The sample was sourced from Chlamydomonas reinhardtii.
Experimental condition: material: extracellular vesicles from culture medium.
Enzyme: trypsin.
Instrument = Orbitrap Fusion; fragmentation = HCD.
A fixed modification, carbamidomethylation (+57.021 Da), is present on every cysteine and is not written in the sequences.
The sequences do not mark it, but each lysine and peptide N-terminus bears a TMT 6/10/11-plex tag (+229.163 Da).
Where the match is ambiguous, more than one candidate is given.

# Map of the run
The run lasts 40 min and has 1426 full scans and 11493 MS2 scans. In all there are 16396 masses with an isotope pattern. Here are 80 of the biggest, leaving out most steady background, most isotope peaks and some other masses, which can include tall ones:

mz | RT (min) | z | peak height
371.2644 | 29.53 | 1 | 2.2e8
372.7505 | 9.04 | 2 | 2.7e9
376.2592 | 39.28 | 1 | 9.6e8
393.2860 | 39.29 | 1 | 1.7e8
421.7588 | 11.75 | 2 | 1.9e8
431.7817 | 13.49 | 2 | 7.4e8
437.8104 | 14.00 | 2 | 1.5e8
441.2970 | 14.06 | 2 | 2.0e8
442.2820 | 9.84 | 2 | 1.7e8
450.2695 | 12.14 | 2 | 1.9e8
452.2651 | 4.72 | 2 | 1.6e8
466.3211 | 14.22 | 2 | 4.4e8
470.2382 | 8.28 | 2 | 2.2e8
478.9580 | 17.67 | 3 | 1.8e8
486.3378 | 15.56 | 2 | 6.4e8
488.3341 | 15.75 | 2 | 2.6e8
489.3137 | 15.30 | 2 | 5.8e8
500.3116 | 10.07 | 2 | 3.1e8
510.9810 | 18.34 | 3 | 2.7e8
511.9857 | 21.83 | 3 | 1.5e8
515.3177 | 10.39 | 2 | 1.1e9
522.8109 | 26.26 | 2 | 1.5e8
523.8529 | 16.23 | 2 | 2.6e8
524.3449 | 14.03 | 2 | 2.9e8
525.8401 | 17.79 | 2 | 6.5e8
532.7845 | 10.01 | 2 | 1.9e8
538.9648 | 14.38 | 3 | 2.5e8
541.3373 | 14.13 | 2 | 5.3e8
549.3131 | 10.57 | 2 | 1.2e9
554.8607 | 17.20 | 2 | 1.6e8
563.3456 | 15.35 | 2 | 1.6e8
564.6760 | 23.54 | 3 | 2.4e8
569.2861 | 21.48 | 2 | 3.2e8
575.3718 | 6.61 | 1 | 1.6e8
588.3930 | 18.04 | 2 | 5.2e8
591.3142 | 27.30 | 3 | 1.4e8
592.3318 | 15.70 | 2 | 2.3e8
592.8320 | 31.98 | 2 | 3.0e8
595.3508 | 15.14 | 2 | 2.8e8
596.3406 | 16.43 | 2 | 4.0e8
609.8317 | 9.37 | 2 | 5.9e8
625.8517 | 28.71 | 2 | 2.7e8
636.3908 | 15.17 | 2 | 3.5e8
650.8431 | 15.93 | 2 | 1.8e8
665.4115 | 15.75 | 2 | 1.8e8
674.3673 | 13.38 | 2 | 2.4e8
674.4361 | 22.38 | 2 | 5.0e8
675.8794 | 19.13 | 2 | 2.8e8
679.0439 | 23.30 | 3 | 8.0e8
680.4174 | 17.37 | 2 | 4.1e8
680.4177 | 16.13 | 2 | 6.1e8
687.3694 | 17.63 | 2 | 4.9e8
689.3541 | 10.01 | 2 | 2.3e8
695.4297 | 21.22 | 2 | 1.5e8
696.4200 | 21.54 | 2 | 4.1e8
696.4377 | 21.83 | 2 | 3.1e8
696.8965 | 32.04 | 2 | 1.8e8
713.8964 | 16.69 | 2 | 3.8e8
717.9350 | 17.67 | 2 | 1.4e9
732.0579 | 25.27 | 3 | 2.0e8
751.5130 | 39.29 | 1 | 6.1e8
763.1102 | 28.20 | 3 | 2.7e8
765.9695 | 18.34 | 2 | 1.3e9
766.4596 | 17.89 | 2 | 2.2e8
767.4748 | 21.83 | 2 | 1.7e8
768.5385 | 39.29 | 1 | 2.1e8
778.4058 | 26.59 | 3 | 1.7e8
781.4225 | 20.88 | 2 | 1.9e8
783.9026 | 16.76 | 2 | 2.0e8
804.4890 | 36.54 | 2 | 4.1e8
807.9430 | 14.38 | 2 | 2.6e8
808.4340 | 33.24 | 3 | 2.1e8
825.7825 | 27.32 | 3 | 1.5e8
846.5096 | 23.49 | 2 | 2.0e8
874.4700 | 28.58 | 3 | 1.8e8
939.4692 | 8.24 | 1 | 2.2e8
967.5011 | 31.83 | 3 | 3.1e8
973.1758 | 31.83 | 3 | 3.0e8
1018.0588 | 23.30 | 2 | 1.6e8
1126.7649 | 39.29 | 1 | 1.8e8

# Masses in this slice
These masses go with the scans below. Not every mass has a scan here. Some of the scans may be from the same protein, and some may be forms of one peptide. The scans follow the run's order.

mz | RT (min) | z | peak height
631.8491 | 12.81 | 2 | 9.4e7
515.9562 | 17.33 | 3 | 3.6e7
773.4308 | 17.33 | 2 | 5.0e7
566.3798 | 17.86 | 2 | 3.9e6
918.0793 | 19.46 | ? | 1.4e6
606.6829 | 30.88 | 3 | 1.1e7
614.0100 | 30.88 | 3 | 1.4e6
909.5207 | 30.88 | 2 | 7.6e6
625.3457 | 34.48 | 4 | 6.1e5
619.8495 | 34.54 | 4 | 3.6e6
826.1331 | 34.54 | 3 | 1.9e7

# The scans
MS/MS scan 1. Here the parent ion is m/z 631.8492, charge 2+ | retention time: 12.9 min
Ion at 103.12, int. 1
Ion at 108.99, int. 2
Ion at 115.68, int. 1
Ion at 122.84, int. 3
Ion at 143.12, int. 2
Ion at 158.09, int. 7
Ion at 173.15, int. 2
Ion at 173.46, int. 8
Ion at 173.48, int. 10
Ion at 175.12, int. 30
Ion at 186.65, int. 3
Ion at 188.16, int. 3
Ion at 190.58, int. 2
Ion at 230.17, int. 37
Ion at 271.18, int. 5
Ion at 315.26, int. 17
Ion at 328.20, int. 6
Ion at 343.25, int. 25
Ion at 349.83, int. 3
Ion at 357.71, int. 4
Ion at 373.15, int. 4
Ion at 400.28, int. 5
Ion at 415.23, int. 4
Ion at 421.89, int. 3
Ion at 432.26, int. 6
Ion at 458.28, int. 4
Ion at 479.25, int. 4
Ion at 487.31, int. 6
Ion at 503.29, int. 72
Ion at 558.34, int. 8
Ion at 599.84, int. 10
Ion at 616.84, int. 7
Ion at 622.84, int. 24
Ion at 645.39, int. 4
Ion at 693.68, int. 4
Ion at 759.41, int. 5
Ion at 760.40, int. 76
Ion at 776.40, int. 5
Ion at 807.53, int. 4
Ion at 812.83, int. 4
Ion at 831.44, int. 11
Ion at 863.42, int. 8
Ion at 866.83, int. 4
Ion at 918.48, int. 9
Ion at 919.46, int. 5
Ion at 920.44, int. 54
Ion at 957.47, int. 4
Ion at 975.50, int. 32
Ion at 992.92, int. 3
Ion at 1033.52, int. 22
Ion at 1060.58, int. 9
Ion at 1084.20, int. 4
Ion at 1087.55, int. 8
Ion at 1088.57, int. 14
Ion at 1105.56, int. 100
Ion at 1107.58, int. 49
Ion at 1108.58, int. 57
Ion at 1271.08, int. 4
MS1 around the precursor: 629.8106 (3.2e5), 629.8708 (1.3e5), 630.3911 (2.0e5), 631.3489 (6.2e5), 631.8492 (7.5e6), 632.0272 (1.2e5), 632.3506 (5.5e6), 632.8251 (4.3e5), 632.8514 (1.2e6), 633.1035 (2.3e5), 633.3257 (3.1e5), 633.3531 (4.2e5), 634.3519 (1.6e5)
Candidates:
1. LGSASDASGLR, 99%
Source protein: Fibrocystin-L (CHLRE_07g340450v5, A0A2K3DKH4)
Identified fragments: 175.12: y1 | 432.26: y4 | 503.29: y5 | 776.40: y8 | 863.42: y9 | 920.44: y10 | 343.25: b1 | 400.28: b2 | 487.31: b3 | 558.34: b4 | 645.39: b5 | 760.40: b6 | 831.44: b7 | 918.48: b8 | 975.50: b9 | 1088.57: b10 | 158.09: y1-NH3 | 271.18: y2-NH3 | 328.20: y3-NH3 | 415.23: y4-NH3 | 957.47: b9-H2O | 315.26: a1 | 1060.58: a10 | 622.84: prec-H2O++ | 230.17: intact tag

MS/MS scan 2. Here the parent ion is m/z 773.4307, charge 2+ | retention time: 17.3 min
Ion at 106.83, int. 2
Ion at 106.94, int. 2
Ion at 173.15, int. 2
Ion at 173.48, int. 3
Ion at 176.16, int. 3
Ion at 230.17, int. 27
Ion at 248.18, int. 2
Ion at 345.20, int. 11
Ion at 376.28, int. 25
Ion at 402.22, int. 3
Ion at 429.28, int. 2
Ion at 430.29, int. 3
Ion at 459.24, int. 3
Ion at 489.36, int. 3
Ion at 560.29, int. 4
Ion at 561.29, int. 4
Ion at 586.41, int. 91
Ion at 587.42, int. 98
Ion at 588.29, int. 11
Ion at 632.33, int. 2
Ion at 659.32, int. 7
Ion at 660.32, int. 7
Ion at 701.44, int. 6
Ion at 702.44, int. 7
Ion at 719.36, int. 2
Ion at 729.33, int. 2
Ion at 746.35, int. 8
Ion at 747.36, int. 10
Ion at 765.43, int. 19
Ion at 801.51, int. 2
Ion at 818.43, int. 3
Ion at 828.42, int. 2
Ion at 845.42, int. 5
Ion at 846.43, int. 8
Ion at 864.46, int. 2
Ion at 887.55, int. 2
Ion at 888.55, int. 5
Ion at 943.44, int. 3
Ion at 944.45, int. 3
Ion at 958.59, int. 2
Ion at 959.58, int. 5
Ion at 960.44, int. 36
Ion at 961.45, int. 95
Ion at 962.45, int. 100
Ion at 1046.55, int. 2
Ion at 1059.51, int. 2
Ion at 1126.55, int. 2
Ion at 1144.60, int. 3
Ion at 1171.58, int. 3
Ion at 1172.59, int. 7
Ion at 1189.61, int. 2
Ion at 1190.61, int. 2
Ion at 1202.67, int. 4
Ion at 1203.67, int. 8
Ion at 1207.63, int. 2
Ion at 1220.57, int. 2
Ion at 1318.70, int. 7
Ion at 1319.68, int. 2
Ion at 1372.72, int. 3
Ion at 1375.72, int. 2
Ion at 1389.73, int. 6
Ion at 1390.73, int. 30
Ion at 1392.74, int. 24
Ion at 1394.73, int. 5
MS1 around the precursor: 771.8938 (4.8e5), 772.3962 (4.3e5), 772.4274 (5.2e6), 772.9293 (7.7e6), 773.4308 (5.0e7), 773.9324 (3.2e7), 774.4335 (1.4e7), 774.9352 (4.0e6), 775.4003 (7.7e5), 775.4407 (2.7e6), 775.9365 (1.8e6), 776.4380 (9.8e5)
Candidates:
1. DGGEASVDPLK, 99%
Source protein: Fibrocystin-L (CHLRE_07g340450v5, A0A2K3DKH4)
Identified fragments: 376.28: y1 | 489.36: y2 | 586.41: y3 | 701.44: y4 | 887.55: y6 | 958.59: y7 | 345.20: b1 | 402.22: b2 | 459.24: b3 | 588.29: b4 | 659.32: b5 | 746.35: b6 | 845.42: b7 | 960.44: b8 | 560.29: a4 | 230.17: intact tag

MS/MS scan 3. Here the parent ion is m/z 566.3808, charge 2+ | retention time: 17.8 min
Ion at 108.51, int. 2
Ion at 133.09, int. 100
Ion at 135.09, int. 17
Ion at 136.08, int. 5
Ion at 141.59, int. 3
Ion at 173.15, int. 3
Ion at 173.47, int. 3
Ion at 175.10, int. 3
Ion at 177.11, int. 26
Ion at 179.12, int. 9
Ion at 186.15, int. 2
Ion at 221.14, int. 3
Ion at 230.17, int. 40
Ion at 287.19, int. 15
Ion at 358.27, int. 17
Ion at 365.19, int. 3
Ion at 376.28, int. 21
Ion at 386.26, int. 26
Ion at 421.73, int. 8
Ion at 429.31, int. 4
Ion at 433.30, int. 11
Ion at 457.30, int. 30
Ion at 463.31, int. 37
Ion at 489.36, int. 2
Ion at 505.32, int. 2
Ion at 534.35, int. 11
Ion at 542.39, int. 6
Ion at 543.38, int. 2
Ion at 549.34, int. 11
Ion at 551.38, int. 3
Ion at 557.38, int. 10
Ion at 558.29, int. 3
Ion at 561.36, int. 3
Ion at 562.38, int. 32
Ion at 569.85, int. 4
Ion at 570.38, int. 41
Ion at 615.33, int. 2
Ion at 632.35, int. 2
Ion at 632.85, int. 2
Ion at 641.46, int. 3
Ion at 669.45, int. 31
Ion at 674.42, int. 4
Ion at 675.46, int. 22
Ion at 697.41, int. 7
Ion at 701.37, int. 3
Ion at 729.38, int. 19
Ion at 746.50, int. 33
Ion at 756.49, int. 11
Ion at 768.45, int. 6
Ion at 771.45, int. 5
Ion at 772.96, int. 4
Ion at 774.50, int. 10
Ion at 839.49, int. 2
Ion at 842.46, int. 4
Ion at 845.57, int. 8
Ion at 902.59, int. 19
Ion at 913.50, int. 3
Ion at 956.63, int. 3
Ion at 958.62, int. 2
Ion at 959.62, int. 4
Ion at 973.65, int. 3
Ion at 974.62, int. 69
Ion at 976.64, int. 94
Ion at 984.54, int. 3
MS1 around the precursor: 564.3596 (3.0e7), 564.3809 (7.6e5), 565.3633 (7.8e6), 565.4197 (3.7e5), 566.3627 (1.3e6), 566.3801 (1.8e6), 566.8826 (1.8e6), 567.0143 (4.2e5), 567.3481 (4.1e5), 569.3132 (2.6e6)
Candidates:
1. GVALVSK, 99%
Source protein: Pyruvate kinase (CHLRE_05g234700v5, A0A2K3DST4)
Identified fragments: 376.28: y1 | 463.31: y2 | 562.38: y3 | 675.46: y4 | 746.50: y5 | 845.57: y6 | 287.19: b1 | 386.26: b2 | 457.30: b3 | 570.38: b4 | 669.45: b5 | 756.49: b6 | 358.27: a2 | 429.31: a3 | 542.39: a4 | 641.46: a5 | 557.38: prec-H2O++ | 230.17: intact tag

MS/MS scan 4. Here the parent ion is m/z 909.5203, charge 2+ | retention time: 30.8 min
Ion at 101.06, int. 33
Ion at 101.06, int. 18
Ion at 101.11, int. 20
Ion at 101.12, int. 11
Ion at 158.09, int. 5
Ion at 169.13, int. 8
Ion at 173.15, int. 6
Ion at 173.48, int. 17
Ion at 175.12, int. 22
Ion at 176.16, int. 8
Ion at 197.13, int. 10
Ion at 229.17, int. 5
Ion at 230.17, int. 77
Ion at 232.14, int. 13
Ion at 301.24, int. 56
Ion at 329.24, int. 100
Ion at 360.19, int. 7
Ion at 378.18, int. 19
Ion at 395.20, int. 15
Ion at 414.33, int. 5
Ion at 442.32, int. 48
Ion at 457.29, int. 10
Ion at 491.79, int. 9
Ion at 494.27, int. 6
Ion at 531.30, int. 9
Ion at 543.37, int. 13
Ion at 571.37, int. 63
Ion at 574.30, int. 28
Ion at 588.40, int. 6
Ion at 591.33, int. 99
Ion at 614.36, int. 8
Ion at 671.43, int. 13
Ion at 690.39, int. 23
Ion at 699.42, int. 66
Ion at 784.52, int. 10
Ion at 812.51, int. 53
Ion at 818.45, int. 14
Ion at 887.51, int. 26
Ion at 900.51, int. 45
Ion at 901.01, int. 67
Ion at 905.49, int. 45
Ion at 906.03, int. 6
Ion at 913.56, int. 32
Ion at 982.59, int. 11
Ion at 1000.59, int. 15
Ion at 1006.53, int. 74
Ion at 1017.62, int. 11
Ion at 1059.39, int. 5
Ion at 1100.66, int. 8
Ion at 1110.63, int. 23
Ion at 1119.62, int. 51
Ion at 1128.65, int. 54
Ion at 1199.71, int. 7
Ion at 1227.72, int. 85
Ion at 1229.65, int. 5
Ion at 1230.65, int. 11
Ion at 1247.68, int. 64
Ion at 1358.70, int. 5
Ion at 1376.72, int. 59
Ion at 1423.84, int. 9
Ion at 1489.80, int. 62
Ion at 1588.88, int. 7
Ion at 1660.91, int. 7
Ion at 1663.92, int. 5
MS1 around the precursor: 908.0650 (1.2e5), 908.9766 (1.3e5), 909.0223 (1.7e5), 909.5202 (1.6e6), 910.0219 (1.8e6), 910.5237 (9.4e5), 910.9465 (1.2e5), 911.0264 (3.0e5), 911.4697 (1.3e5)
Candidates:
1. VLEQLTSQVPVYGR, 99%
Source protein: Large ribosomal subunit protein uL5 (RPL11, P50881)
Identified fragments: 175.12: y1 | 232.14: y2 | 395.20: y3 | 494.27: y4 | 591.33: y5 | 690.39: y6 | 818.45: y7 | 905.49: y8 | 1006.53: y9 | 1119.62: y10 | 1247.68: y11 | 1376.72: y12 | 1489.80: y13 | 329.24: b1 | 442.32: b2 | 571.37: b3 | 699.42: b4 | 812.51: b5 | 913.56: b6 | 1000.59: b7 | 1128.65: b8 | 1227.72: b9 | 1423.84: b11 | 158.09: y1-NH3 | 378.18: y3-NH3 | 574.30: y5-NH3 | 1230.65: y11-NH3 | 1358.70: y12-H2O | 982.59: b7-H2O | 1110.63: b8-H2O | 301.24: a1 | 414.33: a2 | 543.37: a3 | 671.43: a4 | 784.52: a5 | 1100.66: a8 | 1199.71: a9 | 900.51: prec-H2O++ | 901.01: prec-NH3++ | 169.13: int. VP-CO | 197.13: int. VP | 360.19: int. PVY | 230.17: intact tag

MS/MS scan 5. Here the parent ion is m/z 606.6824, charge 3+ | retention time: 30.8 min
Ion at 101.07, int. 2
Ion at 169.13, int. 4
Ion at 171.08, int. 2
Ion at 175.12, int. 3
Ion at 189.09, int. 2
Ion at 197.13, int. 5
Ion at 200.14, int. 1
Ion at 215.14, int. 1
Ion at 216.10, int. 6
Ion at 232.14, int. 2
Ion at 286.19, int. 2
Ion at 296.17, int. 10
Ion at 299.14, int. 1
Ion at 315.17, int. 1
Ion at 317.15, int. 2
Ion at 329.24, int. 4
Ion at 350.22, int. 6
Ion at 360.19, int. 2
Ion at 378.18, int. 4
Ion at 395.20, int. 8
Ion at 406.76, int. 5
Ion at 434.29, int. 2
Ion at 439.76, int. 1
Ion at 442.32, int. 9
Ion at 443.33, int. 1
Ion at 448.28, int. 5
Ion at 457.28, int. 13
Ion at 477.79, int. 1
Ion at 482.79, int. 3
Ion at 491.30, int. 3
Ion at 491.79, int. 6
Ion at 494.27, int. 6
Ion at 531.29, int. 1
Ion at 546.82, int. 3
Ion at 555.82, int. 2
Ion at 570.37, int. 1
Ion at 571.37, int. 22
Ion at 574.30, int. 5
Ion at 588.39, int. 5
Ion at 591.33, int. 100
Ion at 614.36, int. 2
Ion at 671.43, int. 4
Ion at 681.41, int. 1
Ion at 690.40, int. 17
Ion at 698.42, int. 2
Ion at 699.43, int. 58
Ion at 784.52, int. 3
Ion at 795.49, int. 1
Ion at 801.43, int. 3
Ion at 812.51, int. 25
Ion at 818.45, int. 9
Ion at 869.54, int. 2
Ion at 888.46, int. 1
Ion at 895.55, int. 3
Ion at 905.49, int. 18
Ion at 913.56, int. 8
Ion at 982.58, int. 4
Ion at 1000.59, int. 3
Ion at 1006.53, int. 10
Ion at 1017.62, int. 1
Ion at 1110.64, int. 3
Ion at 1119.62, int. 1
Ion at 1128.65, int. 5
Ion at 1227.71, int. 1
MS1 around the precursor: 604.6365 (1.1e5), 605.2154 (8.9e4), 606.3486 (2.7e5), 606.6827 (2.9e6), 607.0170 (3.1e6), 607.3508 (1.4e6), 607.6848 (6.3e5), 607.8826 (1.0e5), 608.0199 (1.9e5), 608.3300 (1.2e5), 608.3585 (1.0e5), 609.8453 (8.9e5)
Same neutral mass as scan 4, at another charge and at about the same time. Shared peaks include that scan's y3, y4, y5, y6, y7, y8, y9 and y10.
Candidates:
1. VLEQLTSQVPVYGR, 99%
Source protein: Large ribosomal subunit protein uL5 (RPL11, P50881)
Identified fragments: 175.12: y1 | 232.14: y2 | 395.20: y3 | 494.27: y4 | 591.33: y5 | 296.17: y5++ | 690.40: y6 | 818.45: y7 | 905.49: y8 | 1006.53: y9 | 1119.62: y10 | 329.24: b1 | 442.32: b2 | 571.37: b3 | 699.43: b4 | 812.51: b5 | 913.56: b6 | 1000.59: b7 | 1128.65: b8 | 1227.71: b9 | 378.18: y3-NH3 | 574.30: y5-NH3 | 801.43: y7-NH3 | 888.46: y8-NH3 | 681.41: b4-H2O | 795.49: b5-NH3 | 895.55: b6-H2O | 982.58: b7-H2O | 1110.64: b8-H2O | 671.43: a4 | 784.52: a5 | 169.13: int. VP-CO | 171.08: int. TS-H2O | 189.09: int. TS | 197.13: int. VP | 215.14: int. LT | 216.10: int. SQ | 299.14: int. TSQ-H2O | 315.17: int. SQV | 317.15: int. TSQ | 360.19: int. PVY | 101.07: Q immonium

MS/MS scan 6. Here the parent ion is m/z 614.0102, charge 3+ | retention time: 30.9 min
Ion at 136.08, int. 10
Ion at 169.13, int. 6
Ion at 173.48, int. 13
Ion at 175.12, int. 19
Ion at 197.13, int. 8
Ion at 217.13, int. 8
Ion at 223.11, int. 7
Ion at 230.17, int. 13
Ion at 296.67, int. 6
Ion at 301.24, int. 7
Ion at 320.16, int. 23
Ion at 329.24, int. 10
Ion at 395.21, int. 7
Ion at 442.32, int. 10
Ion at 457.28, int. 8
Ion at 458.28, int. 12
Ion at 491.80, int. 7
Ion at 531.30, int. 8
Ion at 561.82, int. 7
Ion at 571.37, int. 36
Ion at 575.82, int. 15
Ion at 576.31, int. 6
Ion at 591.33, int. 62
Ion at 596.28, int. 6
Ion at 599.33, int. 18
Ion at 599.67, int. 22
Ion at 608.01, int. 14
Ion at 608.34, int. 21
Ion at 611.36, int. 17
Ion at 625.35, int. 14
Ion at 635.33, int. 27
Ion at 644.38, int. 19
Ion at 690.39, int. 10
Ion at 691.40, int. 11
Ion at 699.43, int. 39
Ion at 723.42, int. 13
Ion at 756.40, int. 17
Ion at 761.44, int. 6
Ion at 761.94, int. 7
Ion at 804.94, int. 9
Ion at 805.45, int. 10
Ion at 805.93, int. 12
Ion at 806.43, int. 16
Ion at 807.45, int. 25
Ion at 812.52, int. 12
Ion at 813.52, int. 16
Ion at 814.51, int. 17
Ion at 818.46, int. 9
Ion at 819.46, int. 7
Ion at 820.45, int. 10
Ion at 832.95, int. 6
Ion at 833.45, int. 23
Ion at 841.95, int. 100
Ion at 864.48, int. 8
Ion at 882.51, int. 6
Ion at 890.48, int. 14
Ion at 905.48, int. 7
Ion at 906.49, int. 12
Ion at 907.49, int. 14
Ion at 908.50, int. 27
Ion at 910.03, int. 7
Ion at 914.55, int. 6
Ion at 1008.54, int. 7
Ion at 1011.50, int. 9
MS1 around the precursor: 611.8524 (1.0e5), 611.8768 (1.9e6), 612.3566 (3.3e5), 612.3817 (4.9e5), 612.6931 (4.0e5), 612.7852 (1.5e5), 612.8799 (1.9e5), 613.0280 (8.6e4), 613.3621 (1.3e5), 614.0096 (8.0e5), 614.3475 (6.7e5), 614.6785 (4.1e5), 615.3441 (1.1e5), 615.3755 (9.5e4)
Candidates: unidentified

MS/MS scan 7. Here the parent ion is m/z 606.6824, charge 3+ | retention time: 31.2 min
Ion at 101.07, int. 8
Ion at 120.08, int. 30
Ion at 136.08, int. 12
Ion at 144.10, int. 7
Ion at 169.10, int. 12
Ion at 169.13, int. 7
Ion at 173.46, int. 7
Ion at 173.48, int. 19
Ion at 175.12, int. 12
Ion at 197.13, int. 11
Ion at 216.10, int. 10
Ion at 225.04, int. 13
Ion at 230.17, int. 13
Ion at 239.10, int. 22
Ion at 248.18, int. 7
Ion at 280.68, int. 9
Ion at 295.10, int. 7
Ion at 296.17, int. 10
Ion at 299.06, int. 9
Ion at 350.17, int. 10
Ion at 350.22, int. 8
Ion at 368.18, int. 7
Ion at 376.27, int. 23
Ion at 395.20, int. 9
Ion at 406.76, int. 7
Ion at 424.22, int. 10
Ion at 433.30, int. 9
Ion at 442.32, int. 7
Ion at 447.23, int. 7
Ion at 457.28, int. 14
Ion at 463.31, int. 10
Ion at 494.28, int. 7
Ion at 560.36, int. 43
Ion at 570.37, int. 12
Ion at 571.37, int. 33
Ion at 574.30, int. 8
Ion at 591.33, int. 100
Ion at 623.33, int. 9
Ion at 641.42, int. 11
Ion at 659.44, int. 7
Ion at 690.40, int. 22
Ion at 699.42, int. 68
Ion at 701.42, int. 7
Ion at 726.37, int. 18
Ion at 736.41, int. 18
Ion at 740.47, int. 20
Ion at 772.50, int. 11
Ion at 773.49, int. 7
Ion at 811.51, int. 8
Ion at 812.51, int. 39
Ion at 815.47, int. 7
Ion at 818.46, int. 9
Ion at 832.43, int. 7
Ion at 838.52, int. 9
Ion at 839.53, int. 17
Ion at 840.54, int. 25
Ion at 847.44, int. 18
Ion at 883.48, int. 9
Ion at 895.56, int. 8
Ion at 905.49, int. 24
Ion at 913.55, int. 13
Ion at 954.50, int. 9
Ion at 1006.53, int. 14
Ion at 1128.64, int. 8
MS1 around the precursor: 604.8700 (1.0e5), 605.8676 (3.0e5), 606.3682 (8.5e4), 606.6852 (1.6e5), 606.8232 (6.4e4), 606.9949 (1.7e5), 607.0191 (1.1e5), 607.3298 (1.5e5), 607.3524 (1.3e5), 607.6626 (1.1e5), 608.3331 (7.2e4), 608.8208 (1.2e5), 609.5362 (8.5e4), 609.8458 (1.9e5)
Same precursor as scan 5 and at about the same time. The peaks in common include that scan's y3, y4, y5, y5++, y6, y7, y8 and y9.
Candidates:
1. VLEQLTSQVPVYGR, 99%
Source protein: Large ribosomal subunit protein uL5 (RPL11, P50881)
Identified fragments: 175.12: y1 | 395.20: y3 | 494.28: y4 | 591.33: y5 | 296.17: y5++ | 690.40: y6 | 818.46: y7 | 905.49: y8 | 1006.53: y9 | 442.32: b2 | 571.37: b3 | 699.42: b4 | 812.51: b5 | 913.55: b6 | 1128.64: b8 | 574.30: y5-NH3 | 736.41: y13-H2O++ | 895.56: b6-H2O | 169.13: int. VP-CO | 197.13: int. VP | 216.10: int. SQ | 101.07: Q immonium | 136.08: Y immonium | 230.17: intact tag

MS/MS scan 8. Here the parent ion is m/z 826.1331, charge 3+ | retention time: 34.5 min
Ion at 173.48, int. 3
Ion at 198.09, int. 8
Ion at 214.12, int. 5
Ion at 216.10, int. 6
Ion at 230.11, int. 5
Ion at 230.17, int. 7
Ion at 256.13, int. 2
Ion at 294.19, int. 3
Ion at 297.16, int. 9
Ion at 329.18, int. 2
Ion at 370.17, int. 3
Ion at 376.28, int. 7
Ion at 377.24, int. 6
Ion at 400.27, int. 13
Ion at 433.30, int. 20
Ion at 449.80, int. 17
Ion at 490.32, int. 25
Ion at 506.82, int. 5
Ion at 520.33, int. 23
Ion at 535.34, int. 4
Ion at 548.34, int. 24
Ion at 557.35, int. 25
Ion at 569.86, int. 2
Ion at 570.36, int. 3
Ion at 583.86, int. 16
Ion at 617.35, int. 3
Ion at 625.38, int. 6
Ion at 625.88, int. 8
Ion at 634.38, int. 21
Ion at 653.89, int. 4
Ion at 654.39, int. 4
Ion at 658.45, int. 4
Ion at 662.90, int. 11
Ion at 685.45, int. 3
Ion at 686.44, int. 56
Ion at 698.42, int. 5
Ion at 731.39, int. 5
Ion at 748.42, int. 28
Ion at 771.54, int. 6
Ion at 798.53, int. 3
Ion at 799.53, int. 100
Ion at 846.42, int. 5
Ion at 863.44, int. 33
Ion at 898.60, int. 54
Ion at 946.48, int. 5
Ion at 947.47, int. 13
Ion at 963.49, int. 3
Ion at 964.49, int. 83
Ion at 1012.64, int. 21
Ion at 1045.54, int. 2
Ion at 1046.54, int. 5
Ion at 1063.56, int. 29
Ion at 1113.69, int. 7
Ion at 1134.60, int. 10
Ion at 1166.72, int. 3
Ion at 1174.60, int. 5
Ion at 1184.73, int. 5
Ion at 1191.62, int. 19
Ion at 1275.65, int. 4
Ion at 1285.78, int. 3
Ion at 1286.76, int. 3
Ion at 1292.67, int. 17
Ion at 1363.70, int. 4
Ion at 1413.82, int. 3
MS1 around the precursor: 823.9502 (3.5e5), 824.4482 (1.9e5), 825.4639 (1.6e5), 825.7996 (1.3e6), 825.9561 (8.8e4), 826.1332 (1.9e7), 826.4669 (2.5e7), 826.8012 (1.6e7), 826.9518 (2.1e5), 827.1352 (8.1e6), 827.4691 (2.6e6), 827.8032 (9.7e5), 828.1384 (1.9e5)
Candidates:
1. FLPVIVNTATGAVTDNNSGK, 99%
Source protein: Fibrocystin-L (CHLRE_07g340450v5, A0A2K3DKH4)
Identified fragments: 376.28: y1 | 433.30: y2 | 520.33: y3 | 634.38: y4 | 748.42: y5 | 863.44: y6 | 964.49: y7 | 1063.56: y8 | 1134.60: y9 | 1191.62: y10 | 1292.67: y11 | 1363.70: y12 | 377.24: b1 | 490.32: b2 | 686.44: b4 | 799.53: b5 | 898.60: b6 | 1012.64: b7 | 1113.69: b8 | 1184.73: b9 | 1285.78: b10 | 1413.82: b12 | 617.35: y4-NH3 | 731.39: y5-NH3 | 846.42: y6-NH3 | 946.48: y7-H2O | 947.47: y7-NH3 | 1045.54: y8-H2O | 1046.54: y8-NH3 | 1174.60: y10-NH3 | 1275.65: y11-NH3 | 1166.72: b9-H2O | 658.45: a4 | 771.54: a5 | 198.09: int. NT-H2O | 214.12: int. VN | 216.10: int. NT | 230.11: int. ATG | 329.18: int. TGAV | 230.17: intact tag

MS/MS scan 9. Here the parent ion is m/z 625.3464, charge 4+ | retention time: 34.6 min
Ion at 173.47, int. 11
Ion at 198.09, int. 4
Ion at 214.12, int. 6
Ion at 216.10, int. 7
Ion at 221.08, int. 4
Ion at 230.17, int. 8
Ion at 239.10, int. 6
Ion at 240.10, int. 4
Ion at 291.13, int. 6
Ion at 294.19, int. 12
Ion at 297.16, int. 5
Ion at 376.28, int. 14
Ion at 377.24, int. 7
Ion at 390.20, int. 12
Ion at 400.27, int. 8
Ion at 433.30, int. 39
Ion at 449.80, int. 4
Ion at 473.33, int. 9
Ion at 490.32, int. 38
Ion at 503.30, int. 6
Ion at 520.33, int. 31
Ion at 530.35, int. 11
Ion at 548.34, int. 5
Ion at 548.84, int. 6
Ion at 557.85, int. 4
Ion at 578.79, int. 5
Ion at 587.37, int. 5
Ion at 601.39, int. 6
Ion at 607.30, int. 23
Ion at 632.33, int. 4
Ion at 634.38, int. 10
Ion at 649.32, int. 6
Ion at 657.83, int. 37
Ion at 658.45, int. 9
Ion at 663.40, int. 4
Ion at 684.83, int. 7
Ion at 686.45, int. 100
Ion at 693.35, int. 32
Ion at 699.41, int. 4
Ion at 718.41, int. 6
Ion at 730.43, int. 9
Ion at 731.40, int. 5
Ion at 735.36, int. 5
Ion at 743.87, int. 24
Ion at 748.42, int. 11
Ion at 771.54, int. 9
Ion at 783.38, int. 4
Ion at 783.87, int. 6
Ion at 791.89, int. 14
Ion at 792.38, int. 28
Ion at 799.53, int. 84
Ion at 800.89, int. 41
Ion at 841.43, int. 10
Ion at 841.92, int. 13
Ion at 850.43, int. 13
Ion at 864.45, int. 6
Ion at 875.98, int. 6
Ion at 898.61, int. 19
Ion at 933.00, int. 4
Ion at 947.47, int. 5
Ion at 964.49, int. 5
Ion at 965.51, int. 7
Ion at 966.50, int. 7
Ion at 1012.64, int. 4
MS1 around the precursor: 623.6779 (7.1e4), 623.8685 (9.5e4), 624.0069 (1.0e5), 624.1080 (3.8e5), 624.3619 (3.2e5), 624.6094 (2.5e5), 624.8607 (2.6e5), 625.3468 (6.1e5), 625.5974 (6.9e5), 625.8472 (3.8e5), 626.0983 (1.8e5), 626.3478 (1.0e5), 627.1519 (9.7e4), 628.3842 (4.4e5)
Compared with scan 8, the neutral mass is about 21.98 Da heavier. The peaks in common include that scan's b4, b5, b7, y1, y2, y3, y4 and y5.
Candidates:
1. FLPVIVNTATGAVTDNNSGK + a sodium ion in place of a proton (+21.982 Da) (site open), 90%
Source protein: Fibrocystin-L (CHLRE_07g340450v5, A0A2K3DKH4)
Identified fragments: 376.28: y1 | 433.30: y2 | 520.33: y3 | 634.38: y4 | 748.42: y5 | 578.79: y9++ | 607.30: y10++ | 657.83: y11++ | 693.35: y12++ | 743.87: y13++ | 800.89: y14++ | 850.43: y15++ | 377.24: b1 | 490.32: b2 | 587.37: b3 | 686.45: b4 | 799.53: b5 | 1012.64: b7 | 649.32: y11-NH3++ | 684.83: y12-NH3++ | 735.36: y13-NH3++ | 791.89: y14-H2O++ | 792.38: y14-NH3++ | 841.43: y15-H2O++ | 841.92: y15-NH3++ | 658.45: a4 | 198.09: int. NT-H2O | 214.12: int. VN | 216.10: int. NT | 230.17: intact tag

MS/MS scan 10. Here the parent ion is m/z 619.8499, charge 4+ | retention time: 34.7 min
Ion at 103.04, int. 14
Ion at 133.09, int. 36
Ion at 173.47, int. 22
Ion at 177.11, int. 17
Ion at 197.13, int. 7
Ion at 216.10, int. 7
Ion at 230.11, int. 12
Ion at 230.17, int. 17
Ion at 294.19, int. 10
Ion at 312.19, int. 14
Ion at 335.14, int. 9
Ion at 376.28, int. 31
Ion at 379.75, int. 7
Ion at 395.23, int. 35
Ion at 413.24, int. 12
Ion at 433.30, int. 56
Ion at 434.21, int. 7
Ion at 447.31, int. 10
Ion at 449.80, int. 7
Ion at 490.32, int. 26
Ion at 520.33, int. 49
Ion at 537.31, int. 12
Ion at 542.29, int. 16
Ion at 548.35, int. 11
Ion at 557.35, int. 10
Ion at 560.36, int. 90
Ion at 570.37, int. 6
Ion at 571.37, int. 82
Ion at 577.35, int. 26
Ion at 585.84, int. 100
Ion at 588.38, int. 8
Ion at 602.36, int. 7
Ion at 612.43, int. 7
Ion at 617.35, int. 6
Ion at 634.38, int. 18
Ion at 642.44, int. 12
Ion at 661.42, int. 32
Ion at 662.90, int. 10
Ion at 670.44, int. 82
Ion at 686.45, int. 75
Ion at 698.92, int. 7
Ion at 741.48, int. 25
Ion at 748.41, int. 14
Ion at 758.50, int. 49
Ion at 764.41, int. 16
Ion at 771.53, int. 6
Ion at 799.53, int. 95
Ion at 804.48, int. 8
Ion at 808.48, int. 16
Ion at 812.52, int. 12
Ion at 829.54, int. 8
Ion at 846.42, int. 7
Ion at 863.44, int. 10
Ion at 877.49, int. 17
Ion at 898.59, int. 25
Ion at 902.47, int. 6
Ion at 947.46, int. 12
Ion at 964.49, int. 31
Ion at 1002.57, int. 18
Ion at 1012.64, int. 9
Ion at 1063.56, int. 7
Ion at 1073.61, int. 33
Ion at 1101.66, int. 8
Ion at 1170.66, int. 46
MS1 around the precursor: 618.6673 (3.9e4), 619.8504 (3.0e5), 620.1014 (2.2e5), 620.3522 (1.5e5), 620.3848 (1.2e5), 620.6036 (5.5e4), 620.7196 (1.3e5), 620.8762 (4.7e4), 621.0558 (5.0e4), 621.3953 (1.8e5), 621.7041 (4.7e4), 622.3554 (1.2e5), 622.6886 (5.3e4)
Same neutral mass as scan 8, in a different charge state and at about the same time. Shared peaks include scan 8's y1, y2, y3, y4, y5, y6, y7 and y8.
Candidates:
1. FLPVIVNTATGAVTDNNSGK, 99%
Source protein: Fibrocystin-L (CHLRE_07g340450v5, A0A2K3DKH4)
Identified fragments: 376.28: y1 | 433.30: y2 | 520.33: y3 | 634.38: y4 | 748.41: y5 | 863.44: y6 | 964.49: y7 | 1063.56: y8 | 490.32: b2 | 686.45: b4 | 799.53: b5 | 898.59: b6 | 1012.64: b7 | 617.35: y4-NH3 | 846.42: y6-NH3 | 947.46: y7-NH3 | 771.53: a5 | 230.11: int. ATG | 230.17: intact tag

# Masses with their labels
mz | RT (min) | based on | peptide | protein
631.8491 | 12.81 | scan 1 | LGSASDASGLR | Fibrocystin-L (A0A2K3DKH4)
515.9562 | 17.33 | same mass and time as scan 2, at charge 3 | DGGEASVDPLK | Fibrocystin-L (A0A2K3DKH4)
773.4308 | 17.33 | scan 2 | DGGEASVDPLK | Fibrocystin-L (A0A2K3DKH4)
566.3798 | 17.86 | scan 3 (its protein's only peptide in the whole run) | GVALVSK | Pyruvate kinase (A0A2K3DST4) (rests on one peptide)
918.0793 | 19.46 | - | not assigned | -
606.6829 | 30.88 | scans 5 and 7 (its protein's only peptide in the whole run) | VLEQLTSQVPVYGR | RPL11 (rests on one peptide)
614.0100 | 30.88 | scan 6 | not assigned | -
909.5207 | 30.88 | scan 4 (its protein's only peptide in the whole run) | VLEQLTSQVPVYGR | RPL11 (rests on one peptide)
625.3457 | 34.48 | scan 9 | FLPVIVNTATGAVTDNNSGK with a sodium ion in place of a proton (+21.982 Da); the site is not settled | Fibrocystin-L (A0A2K3DKH4)
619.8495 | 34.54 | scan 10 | FLPVIVNTATGAVTDNNSGK | Fibrocystin-L (A0A2K3DKH4)
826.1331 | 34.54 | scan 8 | FLPVIVNTATGAVTDNNSGK | Fibrocystin-L (A0A2K3DKH4)

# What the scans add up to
- Scans 1, 2, 8, 9 and 10: 3 peptides of Fibrocystin-L (CHLRE_07g340450v5, A0A2K3DKH4). These scans cover residues 825-835, 1433-1443 and 1976-1995 of its 4952 residues.